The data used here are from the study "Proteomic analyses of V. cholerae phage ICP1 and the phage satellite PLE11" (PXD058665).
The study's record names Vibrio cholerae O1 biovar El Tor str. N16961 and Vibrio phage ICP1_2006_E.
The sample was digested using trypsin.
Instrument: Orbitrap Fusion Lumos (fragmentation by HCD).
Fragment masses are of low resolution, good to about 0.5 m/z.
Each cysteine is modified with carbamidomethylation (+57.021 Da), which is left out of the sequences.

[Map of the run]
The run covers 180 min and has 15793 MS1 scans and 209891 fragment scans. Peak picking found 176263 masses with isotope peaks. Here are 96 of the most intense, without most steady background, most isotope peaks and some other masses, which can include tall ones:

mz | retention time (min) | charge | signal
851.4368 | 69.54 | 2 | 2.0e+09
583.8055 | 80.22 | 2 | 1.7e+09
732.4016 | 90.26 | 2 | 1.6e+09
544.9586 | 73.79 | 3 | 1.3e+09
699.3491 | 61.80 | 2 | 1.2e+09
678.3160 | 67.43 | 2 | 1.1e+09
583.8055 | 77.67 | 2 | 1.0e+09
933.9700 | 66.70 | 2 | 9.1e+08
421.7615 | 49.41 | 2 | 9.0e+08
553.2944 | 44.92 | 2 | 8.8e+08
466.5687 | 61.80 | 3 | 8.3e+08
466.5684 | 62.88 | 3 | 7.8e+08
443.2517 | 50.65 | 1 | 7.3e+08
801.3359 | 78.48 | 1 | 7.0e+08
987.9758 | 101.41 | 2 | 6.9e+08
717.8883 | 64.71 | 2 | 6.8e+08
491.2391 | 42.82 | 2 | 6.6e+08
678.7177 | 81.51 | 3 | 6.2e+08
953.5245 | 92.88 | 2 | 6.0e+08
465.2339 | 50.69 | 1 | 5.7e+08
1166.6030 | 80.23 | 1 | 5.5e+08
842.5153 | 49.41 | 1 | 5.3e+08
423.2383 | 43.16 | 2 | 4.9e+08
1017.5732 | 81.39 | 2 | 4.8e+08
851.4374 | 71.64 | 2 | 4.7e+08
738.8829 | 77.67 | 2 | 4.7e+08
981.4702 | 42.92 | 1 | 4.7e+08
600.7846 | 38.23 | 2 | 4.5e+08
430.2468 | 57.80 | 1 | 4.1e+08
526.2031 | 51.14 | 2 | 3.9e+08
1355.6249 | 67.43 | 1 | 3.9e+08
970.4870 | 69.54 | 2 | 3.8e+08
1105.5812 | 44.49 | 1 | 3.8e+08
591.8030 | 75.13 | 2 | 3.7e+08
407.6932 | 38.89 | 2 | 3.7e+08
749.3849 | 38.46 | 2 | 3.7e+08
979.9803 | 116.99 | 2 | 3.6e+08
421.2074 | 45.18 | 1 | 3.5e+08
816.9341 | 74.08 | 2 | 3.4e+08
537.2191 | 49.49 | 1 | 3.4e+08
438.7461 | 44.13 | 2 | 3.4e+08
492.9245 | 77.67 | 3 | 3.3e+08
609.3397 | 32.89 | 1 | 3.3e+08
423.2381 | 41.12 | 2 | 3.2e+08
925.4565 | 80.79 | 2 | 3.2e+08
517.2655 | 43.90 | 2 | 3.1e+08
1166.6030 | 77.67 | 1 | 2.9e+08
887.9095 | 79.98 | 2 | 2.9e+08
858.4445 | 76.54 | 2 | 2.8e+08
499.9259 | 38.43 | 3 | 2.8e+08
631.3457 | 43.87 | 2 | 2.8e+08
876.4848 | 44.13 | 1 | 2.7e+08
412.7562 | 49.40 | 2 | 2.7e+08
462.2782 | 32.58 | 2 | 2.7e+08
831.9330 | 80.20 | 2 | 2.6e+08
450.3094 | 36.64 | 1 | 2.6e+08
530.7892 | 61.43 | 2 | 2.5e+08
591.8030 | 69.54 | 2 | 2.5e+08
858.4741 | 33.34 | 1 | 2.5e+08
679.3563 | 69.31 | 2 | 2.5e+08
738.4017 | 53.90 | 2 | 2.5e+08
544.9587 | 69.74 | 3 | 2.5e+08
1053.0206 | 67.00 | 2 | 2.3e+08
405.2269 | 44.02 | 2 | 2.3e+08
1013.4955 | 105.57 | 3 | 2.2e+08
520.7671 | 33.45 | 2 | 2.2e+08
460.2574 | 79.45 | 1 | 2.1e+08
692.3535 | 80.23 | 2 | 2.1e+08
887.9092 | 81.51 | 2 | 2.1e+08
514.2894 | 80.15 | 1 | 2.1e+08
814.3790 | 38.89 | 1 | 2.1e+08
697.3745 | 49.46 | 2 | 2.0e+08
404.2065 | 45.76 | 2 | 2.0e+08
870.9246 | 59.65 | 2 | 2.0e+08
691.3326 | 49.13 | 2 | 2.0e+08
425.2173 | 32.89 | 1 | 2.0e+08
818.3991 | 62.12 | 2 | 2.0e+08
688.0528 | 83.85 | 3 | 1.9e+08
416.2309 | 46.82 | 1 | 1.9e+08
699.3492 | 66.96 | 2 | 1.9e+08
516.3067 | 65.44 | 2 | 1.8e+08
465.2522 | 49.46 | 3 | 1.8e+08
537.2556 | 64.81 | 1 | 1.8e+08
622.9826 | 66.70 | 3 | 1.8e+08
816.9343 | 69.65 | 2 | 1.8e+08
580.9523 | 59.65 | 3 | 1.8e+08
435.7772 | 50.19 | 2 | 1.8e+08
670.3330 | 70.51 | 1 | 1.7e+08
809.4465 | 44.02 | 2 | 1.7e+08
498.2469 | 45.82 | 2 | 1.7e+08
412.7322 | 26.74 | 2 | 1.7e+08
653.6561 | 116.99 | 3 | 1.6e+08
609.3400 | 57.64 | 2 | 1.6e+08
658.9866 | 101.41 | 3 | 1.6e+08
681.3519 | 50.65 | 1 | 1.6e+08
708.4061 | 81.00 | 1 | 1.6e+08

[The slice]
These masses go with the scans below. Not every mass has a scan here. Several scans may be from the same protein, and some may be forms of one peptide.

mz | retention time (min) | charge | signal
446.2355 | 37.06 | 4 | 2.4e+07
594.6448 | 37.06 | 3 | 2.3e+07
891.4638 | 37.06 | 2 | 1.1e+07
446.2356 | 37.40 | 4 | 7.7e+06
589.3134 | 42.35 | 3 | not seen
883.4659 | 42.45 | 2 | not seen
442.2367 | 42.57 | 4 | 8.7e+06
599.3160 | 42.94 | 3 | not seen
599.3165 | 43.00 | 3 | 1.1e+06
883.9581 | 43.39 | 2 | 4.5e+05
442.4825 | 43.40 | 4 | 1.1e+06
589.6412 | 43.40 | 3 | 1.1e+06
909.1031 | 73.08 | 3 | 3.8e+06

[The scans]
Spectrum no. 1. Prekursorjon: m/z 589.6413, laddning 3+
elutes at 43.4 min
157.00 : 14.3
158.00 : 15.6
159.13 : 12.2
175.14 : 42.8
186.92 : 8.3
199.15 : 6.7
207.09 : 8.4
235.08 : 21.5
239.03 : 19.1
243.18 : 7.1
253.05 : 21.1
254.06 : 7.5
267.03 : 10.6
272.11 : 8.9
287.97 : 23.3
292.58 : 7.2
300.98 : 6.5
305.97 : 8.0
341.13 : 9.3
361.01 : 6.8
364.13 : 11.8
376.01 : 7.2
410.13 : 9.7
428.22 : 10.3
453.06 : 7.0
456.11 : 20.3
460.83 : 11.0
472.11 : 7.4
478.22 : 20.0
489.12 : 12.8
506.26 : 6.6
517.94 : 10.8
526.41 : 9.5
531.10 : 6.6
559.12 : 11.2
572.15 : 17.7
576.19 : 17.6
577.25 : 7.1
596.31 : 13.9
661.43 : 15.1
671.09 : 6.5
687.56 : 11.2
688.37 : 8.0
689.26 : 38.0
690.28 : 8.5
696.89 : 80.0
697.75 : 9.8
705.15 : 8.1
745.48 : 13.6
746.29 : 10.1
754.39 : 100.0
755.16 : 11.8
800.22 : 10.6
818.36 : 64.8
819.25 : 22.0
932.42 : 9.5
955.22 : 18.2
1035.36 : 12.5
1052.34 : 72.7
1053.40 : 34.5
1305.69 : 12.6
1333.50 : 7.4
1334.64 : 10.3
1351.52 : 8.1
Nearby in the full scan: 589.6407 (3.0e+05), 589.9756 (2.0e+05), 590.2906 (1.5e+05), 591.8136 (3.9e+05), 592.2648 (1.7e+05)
Annotated peaks: y1 +R (175.14) | y3 +GQ(deam) (361.01) | y4 +Q (489.12) | y5 +S (576.19) | y6 +L (689.26) | y7 2+ +E (410.13) | y8 2+ +H (478.22) | y9 +P (1052.34) | y11 2+ +LR (661.43) | y12 2+ +A (696.89) | y13 2+ +D (754.39) | y1-H2O (157.00) | y1-NH3 (158.00) | y4-NH3 (472.11) | y9-NH3 (1035.36) | y13-H2O 2+ (745.48) | b8-NH3 (932.42) | b5 or y5-NH3 (559.12) | y7 or y14 2+ (818.36) | y5 13C (577.25) | y6 13C (690.28) | y9 13C (1053.40)
Shortlist: {"MKDALRPHELSQGQ(deam)R": "fairly confident", "MKDALRPHELSQ(deam)GQR": "doubtful"}
Protein: Uncharacterized protein ORF127 (ORF127, F1D1F0, Vibrio phage ICP1)

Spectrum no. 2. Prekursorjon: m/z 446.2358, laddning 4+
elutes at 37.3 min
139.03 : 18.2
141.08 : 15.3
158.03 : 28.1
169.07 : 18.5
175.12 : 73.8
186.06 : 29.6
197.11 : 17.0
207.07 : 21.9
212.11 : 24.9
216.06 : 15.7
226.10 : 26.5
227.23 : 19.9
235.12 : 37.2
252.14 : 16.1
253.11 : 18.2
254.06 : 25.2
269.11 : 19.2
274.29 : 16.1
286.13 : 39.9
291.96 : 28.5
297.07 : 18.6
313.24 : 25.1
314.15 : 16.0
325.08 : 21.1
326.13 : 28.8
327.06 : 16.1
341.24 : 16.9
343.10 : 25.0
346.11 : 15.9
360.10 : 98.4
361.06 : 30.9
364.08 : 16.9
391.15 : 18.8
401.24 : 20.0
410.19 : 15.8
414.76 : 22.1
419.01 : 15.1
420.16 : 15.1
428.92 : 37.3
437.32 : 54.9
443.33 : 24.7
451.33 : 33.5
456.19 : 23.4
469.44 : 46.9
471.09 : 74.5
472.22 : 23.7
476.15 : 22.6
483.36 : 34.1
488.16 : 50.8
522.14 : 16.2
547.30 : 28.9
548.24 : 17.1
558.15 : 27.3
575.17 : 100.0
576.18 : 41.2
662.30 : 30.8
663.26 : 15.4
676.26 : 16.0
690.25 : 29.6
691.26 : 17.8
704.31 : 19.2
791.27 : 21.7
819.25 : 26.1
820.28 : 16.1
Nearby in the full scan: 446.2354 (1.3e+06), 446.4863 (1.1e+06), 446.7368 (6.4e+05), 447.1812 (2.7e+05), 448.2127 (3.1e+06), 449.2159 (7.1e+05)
Annotated peaks: y1 +R (175.12) | y3 +GQ (360.10) | y4 +Q (488.16) | b3 +M(ox)KD (391.15) | b7 2+ (414.76) | b8 2+ +H (483.36) | y1-NH3 (158.03) | y3-NH3 (343.10) | b5-NH3 or y5-NH3 (558.15) | y5 or b5 (575.17) | y3 13C (361.06)
Shortlist: {"M(ox)KDALRPHELSQGQR": "confident"}
Protein: Uncharacterized protein ORF127 (ORF127, F1D1F0, Vibrio phage ICP1)

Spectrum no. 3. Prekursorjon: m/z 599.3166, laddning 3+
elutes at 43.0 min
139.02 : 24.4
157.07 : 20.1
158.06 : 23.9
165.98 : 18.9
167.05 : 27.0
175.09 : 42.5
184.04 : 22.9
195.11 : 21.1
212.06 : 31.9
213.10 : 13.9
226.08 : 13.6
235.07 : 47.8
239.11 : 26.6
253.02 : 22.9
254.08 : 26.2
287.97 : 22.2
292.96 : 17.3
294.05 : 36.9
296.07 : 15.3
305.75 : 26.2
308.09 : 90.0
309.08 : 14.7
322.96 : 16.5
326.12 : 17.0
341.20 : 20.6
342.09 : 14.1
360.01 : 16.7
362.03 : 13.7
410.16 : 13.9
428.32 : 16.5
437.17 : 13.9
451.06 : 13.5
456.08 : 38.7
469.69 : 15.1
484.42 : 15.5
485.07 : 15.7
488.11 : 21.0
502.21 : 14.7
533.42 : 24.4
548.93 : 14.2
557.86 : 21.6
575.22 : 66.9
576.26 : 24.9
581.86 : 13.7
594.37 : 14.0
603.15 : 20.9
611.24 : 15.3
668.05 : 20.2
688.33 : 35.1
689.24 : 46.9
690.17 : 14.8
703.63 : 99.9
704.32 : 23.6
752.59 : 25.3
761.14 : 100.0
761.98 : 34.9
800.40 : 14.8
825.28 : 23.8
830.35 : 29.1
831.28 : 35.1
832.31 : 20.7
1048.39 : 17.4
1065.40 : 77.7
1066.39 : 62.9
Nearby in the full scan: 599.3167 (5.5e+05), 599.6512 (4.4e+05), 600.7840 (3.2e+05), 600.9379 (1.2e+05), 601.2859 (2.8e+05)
Compared with scan 2, the neutral mass is about 14.01 Da heavier. Recurring here: that scan's y1, y3 and y4.
Annotated peaks: y1 +R (175.09) | y3 +GQ (360.01) | y4 +Q (488.11) | y6 +LS (688.33) | y7 +E(me) (831.28) | y9 +PH (1065.40) | y9 2+ (533.42) | y11 2+ +LR (668.05) | y12 2+ +A (703.63) | y13 2+ +D (761.14) | y1-H2O (157.07) | y1-NH3 (158.06) | y5 or b5 (575.22) | y10 2+ or b10 2+ (611.24) | y7 13C (832.31) | y9 13C (1066.39)
Shortlist: {"M(ox)KDALRPHE(me)LSQGQR": "fairly confident"}
Protein: Uncharacterized protein ORF127 (ORF127, F1D1F0, Vibrio phage ICP1)

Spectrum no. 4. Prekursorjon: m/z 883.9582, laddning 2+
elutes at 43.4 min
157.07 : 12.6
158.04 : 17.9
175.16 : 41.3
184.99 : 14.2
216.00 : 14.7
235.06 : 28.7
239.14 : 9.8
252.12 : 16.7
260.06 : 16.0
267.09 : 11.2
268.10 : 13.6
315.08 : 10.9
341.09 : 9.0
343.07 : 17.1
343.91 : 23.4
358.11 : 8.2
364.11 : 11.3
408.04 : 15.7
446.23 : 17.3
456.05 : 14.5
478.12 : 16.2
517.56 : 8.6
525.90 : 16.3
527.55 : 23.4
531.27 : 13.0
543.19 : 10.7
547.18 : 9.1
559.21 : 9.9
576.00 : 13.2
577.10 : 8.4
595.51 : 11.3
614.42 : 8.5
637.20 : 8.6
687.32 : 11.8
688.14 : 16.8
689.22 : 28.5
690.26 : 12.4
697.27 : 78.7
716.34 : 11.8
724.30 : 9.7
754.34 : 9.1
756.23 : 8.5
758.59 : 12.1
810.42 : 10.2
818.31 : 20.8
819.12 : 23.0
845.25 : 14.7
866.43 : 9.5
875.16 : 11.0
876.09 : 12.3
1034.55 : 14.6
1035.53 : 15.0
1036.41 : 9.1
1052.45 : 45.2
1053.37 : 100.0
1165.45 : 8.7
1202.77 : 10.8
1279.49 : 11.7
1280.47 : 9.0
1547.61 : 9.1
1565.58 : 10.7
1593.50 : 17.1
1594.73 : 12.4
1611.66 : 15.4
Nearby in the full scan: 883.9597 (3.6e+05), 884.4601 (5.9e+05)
Same neutral mass as scan 1, at another charge and at about the same time. Shared peaks include that scan's y1, y6, y8 2+, y9 and y13 2+.
Annotated peaks: y1 +R (175.16) | y6 (689.22) | y7 +E (818.31) | y8 2+ +H (478.12) | y9 +P (1052.45) | y13 2+ (754.34) | b2 +MK (260.06) | b4 +DA (446.23) | b5 +L (559.21) | y1-H2O (157.07) | y1-NH3 (158.04) | y3-H2O (343.07) | b3-NH3 (358.11) | a5 (531.27) | a6 (687.32) | b6-H2O or y12 2+ (697.27) | precursor-H2O 2+ (875.16) | y6 13C (690.26)
Shortlist: {"MKDALRPHELSQGQ(deam)R": "leaning", "MKDALRPHELSQ(deam)GQR": "doubtful"}
Protein: Uncharacterized protein ORF127 (ORF127, F1D1F0, Vibrio phage ICP1)

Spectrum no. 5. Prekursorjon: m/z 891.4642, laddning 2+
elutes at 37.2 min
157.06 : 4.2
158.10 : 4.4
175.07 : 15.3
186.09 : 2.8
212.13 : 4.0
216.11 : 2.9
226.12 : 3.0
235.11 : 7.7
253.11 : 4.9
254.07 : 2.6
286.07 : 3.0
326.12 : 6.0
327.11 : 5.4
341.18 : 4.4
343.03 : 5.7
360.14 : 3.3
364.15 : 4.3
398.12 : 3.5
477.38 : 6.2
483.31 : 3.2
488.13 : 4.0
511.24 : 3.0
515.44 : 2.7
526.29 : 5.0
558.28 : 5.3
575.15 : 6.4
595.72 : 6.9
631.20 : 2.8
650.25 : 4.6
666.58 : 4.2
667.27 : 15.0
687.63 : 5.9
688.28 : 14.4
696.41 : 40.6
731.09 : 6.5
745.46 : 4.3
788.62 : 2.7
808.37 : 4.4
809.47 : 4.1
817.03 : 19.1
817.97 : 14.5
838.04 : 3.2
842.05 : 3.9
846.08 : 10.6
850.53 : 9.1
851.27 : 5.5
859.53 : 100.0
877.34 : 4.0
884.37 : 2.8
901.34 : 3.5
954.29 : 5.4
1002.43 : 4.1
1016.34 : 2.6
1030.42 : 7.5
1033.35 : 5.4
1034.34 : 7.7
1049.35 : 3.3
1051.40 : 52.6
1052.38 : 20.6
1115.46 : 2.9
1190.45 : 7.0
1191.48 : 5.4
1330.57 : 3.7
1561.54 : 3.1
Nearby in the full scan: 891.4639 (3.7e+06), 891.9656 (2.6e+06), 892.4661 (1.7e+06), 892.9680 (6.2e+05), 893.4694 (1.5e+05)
The same neutral mass as scan 2, at another charge and at about the same time. The peaks in common include scan 2's y1, y3 and y4.
Annotated peaks: y1 +R (175.07) | y3 +GQ (360.14) | y4 +Q (488.13) | y6 +LS (688.28) | y8 +HE (954.29) | y9 +P (1051.40) | y9 2+ (526.29) | y12 2+ +ALR (696.41) | y1-H2O (157.06) | y2-NH3 (286.07) | y3-NH3 (343.03) | y9-H2O (1033.35) | y9-NH3 (1034.34) | y9 13C (1052.38)
Shortlist: {"M(ox)KDALRPHELSQGQR": "confident"}
Protein: Uncharacterized protein ORF127 (ORF127, F1D1F0, Vibrio phage ICP1)

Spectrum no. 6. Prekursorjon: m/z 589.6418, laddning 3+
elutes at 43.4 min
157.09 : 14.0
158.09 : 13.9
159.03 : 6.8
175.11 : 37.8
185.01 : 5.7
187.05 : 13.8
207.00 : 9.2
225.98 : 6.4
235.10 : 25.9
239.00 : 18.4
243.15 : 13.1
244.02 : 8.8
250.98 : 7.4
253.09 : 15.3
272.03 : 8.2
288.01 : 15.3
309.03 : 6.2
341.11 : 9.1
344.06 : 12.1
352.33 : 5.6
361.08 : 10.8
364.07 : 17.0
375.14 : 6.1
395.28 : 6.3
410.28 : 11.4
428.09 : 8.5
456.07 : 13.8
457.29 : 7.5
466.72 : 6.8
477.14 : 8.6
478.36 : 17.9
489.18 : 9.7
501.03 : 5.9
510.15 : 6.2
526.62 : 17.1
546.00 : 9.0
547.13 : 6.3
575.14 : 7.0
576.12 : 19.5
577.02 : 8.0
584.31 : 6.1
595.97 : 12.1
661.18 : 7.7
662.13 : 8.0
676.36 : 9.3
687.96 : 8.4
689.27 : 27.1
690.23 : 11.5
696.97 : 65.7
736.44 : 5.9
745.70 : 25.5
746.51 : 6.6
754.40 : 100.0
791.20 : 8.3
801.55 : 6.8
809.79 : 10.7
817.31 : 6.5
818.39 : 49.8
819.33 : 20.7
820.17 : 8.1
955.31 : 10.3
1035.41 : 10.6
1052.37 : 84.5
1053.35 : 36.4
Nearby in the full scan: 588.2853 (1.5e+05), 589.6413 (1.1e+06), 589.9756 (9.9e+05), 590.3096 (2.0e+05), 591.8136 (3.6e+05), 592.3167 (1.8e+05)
The same precursor as scan 1 and at about the same time. Shared peaks include that scan's y4, y5, y6, y8 2+, y9, y11 2+, y12 2+ and y13 2+.
Annotated peaks: y1 +R (175.11) | y3 +GQ(deam) (361.08) | y4 +Q (489.18) | y5 +S (576.12) | y6 +L (689.27) | y8 +HE (955.31) | y8 2+ (478.36) | y9 +P (1052.37) | y9 2+ (526.62) | y11 2+ +LR (661.18) | y12 2+ +A (696.97) | y13 2+ +D (754.40) | y14 3+ +K (546.00) | b3 +MKD (375.14) | y1-H2O (157.09) | y3-NH3 (344.06) | y12-H2O 2+ (687.96) | b4-H2O (428.09) | y7 or y14 2+ (818.39) | y5 13C (577.02) | y6 13C (690.23) | y9 13C (1053.35)
Shortlist: {"MKDALRPHELSQGQ(deam)R": "fairly confident"}
Protein: Uncharacterized protein ORF127 (ORF127, F1D1F0, Vibrio phage ICP1)

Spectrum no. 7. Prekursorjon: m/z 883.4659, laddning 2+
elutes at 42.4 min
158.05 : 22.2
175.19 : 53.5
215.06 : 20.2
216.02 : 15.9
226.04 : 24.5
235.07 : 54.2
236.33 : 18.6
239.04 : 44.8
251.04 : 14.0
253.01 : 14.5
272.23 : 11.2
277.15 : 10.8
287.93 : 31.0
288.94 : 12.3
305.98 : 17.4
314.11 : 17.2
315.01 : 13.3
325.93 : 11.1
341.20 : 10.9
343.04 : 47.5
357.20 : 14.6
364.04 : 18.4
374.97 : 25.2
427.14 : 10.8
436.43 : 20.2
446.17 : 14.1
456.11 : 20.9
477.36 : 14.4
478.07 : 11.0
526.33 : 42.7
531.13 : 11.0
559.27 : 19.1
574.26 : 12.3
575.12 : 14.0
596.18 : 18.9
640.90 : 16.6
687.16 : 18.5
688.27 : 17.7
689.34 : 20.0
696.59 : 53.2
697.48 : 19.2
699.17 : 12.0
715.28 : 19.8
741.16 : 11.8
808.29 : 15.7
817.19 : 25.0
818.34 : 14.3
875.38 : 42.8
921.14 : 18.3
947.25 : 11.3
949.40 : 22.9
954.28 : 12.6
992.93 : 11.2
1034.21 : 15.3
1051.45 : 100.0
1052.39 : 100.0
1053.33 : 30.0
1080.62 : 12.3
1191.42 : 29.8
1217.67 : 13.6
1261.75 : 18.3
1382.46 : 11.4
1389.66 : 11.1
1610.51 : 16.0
Relative to scan 6, this peptide measures about 0.99 Da lighter. Recurring here: scan 6's b3, y1, y9 2+ and y12 2+.
Annotated peaks: y1 +R (175.19) | y5 (575.12) | y7 +EL (817.19) | y8 +H (954.28) | y9 +P (1051.45) | y9 2+ (526.33) | y12 2+ +ALR (696.59) | b3 +MKD (374.97) | b4 +A (446.17) | b5 +L (559.27) | b6 +R (715.28) | b8 +PH (949.40) | b10 +EL (1191.42) | y1-NH3 (158.05) | y3-NH3 (343.04) | b3-H2O (357.20) | b12-NH3 (1389.66) | a5 (531.13) | a6 or y12-H2O 2+ (687.16) | precursor-NH3 2+ (875.38) | y7 13C (818.34)
Shortlist: {"MKDALRPHELSQGQR": "confident"}
Protein: Uncharacterized protein ORF127 (ORF127, F1D1F0, Vibrio phage ICP1)

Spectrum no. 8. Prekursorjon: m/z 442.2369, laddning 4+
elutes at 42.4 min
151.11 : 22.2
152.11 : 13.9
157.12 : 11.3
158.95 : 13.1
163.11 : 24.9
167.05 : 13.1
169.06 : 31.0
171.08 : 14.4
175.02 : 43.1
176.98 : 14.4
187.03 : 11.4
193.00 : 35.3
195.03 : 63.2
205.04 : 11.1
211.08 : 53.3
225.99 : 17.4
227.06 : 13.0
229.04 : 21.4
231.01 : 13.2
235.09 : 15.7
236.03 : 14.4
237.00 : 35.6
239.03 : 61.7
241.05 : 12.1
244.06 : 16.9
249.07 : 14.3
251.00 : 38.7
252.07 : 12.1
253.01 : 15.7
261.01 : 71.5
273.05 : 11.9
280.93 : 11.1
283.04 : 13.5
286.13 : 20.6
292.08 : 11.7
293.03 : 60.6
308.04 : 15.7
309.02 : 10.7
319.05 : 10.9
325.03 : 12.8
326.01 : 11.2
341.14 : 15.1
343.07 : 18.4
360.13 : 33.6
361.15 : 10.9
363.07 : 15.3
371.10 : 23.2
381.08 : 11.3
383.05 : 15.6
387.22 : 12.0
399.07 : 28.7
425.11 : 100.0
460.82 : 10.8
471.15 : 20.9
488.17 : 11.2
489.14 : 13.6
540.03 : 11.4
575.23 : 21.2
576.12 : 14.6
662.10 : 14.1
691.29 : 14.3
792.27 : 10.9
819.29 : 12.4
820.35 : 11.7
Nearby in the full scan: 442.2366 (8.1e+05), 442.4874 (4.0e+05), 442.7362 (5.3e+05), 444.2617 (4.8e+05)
Compared with scan 5, the neutral mass is about 16.00 Da lighter. Shared peaks include that scan's y1, y3 and y4.
Annotated peaks: y1 +R (175.02) | y3 +GQ (360.13) | y4 +Q (488.17) | y5 +S (575.23) | y2-NH3 (286.13) | y3 13C (361.15)
Shortlist: {"MKDALRPHELSQGQR": "confident"}
Protein: Uncharacterized protein ORF127 (ORF127, F1D1F0, Vibrio phage ICP1)

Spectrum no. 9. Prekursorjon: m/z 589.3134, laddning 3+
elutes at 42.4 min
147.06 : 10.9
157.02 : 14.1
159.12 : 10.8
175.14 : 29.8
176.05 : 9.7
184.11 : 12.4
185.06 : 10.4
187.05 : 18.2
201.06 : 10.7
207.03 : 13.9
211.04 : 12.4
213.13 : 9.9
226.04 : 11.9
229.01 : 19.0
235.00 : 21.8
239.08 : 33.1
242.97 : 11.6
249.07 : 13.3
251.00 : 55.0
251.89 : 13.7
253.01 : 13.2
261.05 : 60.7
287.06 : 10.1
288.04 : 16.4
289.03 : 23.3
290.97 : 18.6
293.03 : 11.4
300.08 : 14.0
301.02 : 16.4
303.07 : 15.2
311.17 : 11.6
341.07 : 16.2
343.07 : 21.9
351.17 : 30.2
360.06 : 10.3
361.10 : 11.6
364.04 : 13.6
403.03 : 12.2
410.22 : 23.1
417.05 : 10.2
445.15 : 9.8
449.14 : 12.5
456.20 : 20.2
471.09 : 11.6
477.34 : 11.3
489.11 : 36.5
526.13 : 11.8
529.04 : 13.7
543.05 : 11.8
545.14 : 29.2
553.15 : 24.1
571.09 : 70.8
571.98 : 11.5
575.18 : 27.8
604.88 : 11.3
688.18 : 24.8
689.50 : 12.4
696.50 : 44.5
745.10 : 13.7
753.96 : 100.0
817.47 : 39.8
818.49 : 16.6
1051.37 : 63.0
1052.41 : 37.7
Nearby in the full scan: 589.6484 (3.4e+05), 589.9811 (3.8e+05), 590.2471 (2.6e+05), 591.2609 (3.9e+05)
The same neutral mass as scan 8, at another charge and at about the same time. The peaks in common include scan 8's y1, y3 and y5.
Annotated peaks: y1 +R (175.14) | y2 +Q (303.07) | y3 +G (360.06) | y5 +SQ (575.18) | y6 +L (688.18) | y7 +E (817.47) | y9 +PH (1051.37) | y9 2+ (526.13) | y9 3+ (351.17) | y12 2+ +ALR (696.50) | y13 2+ +D (753.96) | y1-H2O (157.02) | y3-NH3 (343.07) | y4-NH3 (471.09) | b2-NH3 (242.97) | y7 13C (818.49) | y9 13C (1052.41)
Shortlist: {"MKDALRPHELSQGQR": "confident"}
Protein: Uncharacterized protein ORF127 (ORF127, F1D1F0, Vibrio phage ICP1)

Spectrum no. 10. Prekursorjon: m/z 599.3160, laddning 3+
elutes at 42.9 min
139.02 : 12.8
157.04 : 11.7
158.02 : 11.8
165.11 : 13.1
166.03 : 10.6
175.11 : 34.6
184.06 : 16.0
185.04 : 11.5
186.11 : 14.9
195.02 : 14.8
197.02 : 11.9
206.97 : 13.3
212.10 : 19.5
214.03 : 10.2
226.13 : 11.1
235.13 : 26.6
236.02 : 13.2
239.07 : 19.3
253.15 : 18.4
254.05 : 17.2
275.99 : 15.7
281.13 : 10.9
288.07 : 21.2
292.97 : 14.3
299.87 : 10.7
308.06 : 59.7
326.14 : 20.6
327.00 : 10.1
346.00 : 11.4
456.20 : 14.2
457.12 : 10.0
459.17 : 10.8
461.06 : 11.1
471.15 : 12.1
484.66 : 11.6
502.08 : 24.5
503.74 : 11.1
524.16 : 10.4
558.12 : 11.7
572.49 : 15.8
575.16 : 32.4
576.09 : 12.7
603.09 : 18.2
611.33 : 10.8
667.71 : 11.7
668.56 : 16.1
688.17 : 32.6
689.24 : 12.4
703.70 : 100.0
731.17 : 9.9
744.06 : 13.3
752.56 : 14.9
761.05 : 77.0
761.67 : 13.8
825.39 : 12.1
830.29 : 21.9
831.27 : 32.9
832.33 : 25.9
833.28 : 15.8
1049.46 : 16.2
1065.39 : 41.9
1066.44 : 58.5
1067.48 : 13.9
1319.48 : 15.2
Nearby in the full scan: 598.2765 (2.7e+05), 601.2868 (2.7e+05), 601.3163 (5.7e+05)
Same precursor as scan 3 and at about the same time. Recurring here: that scan's y1, y6, y7, y9, y11 2+, y12 2+ and y13 2+.
Annotated peaks: y1 +R (175.11) | y6 (688.17) | y7 +E(me) (831.27) | y8 2+ +H (484.66) | y9 +P (1065.39) | y11 2+ +LR (667.71) | y12 2+ +A (703.70) | y13 2+ +D (761.05) | y14 2+ +K (825.39) | b2 +M(ox)K (275.99) | b6 (731.17) | y1-NH3 (158.02) | y4-NH3 (471.15) | y9-H2O 2+ (524.16) | b5 2+ or y5 2+ (288.07) | b5-NH3 or y5-NH3 (558.12) | y5 or b5 (575.16) | y10 2+ or b10 2+ (611.33) | y6 13C (689.24)
Shortlist: {"M(ox)KDALRPHE(me)LSQGQR": "fairly confident"}
Protein: Uncharacterized protein ORF127 (ORF127, F1D1F0, Vibrio phage ICP1)

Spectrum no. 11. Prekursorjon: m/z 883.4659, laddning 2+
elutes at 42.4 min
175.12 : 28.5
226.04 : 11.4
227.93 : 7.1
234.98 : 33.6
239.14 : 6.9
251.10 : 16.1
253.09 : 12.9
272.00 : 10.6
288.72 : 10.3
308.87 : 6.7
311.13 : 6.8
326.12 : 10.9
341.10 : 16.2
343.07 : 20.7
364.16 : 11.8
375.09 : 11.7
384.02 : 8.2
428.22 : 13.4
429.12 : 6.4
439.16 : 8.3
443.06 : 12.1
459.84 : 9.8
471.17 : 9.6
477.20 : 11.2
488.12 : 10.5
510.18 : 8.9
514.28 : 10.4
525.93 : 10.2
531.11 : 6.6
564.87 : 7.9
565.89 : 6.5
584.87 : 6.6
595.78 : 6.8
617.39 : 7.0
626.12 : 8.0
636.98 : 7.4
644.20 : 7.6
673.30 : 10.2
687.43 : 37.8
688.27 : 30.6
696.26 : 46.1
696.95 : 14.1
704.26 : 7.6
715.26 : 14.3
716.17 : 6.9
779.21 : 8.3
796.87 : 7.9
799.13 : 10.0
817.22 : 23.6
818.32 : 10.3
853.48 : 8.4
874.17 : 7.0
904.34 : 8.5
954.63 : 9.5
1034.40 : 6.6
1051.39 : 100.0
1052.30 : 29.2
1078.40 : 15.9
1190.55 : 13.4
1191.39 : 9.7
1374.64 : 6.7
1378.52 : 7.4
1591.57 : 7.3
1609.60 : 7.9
Same precursor as scan 7 and at about the same time. The peaks in common include that scan's b3, b6, y1, y7, y9 and y12 2+.
Annotated peaks: y1 +R (175.12) | y4 +QGQ (488.12) | y6 +LS (688.27) | y7 +E (817.22) | y9 +PH (1051.39) | y12 2+ +ALR (696.26) | b3 +MKD (375.09) | b6 +ALR (715.26) | b9 +PHE (1078.40) | b14 (1591.57) | y3-NH3 (343.07) | y4-NH3 (471.17) | y9-NH3 (1034.40) | y10-NH3 (1190.55) | y12-NH3 (1374.64) | y12-H2O 2+ (687.43) | b4-H2O (428.22) | a5 (531.11) | a12 (1378.52) | b6 13C (716.17) | y7 13C (818.32) | y9 13C (1052.30) | y10-NH3 13C (1191.39)
Shortlist: {"MKDALRPHELSQGQR": "confident"}
Protein: Uncharacterized protein ORF127 (ORF127, F1D1F0, Vibrio phage ICP1)

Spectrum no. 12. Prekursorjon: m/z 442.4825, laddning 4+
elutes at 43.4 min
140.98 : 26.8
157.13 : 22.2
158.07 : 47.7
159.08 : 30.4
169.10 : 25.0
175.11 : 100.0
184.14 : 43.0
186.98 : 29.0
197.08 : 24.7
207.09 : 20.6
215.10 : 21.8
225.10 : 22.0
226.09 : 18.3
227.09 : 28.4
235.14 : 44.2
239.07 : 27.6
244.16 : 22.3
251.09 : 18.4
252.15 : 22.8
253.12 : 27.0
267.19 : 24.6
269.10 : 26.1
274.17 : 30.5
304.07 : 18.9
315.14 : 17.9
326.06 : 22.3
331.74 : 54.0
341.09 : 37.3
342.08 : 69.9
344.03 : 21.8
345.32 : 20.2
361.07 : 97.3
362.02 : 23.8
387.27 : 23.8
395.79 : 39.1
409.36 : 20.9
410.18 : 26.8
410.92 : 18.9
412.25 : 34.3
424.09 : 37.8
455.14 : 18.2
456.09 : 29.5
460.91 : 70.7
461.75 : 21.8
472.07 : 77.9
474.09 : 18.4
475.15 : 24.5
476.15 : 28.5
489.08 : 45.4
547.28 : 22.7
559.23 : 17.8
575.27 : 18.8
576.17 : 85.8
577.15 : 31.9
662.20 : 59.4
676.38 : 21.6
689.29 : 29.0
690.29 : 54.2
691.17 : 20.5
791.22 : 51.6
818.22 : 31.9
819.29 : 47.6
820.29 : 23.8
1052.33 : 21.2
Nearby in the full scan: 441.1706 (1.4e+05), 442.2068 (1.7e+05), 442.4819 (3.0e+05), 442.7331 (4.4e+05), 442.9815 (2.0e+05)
Same neutral mass as scan 1, at another charge and at about the same time. Recurring here: that scan's y1, y3, y4, y5, y6, y7 2+ and y9.
Annotated peaks: y1 +R (175.11) | y2 +Q(deam) (304.07) | y3 +G (361.07) | y4 +Q (489.08) | y5 +S (576.17) | y6 +L (689.29) | y6 2+ (345.32) | y7 2+ +E (410.18) | y9 +PH (1052.33) | b5 (559.23) | b8 2+ +RPH (475.15) | y3-NH3 (344.03) | y7 or y14 2+ (818.22) | y3 13C (362.02) | y5 13C (577.15)
Shortlist: {"MKDALRPHELSQGQ(deam)R": "fairly confident", "MKDALRPHELSQ(deam)GQR": "doubtful", "MKDALRPHELSQGQR(cit)": "doubtful"}
Protein: Uncharacterized protein ORF127 (ORF127, F1D1F0, Vibrio phage ICP1)

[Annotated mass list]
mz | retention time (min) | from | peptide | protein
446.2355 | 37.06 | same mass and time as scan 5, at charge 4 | M(ox)KDALRPHELSQGQR | ORF127
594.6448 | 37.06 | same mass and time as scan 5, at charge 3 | M(ox)KDALRPHELSQGQR | ORF127
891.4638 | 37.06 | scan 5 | M(ox)KDALRPHELSQGQR | ORF127
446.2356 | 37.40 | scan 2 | M(ox)KDALRPHELSQGQR | ORF127
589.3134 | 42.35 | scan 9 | MKDALRPHELSQGQR | ORF127
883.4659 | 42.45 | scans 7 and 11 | MKDALRPHELSQGQR | ORF127
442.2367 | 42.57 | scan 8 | MKDALRPHELSQGQR | ORF127
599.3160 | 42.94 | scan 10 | M(ox)KDALRPHE(me)LSQGQR | ORF127
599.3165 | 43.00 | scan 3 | M(ox)KDALRPHE(me)LSQGQR | ORF127
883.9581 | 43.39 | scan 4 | MKDALRPHELSQGQ(deam)R (site uncertain) | ORF127
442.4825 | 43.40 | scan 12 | MKDALRPHELSQGQ(deam)R (site uncertain) | ORF127
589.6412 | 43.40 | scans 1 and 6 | MKDALRPHELSQGQ(deam)R | ORF127
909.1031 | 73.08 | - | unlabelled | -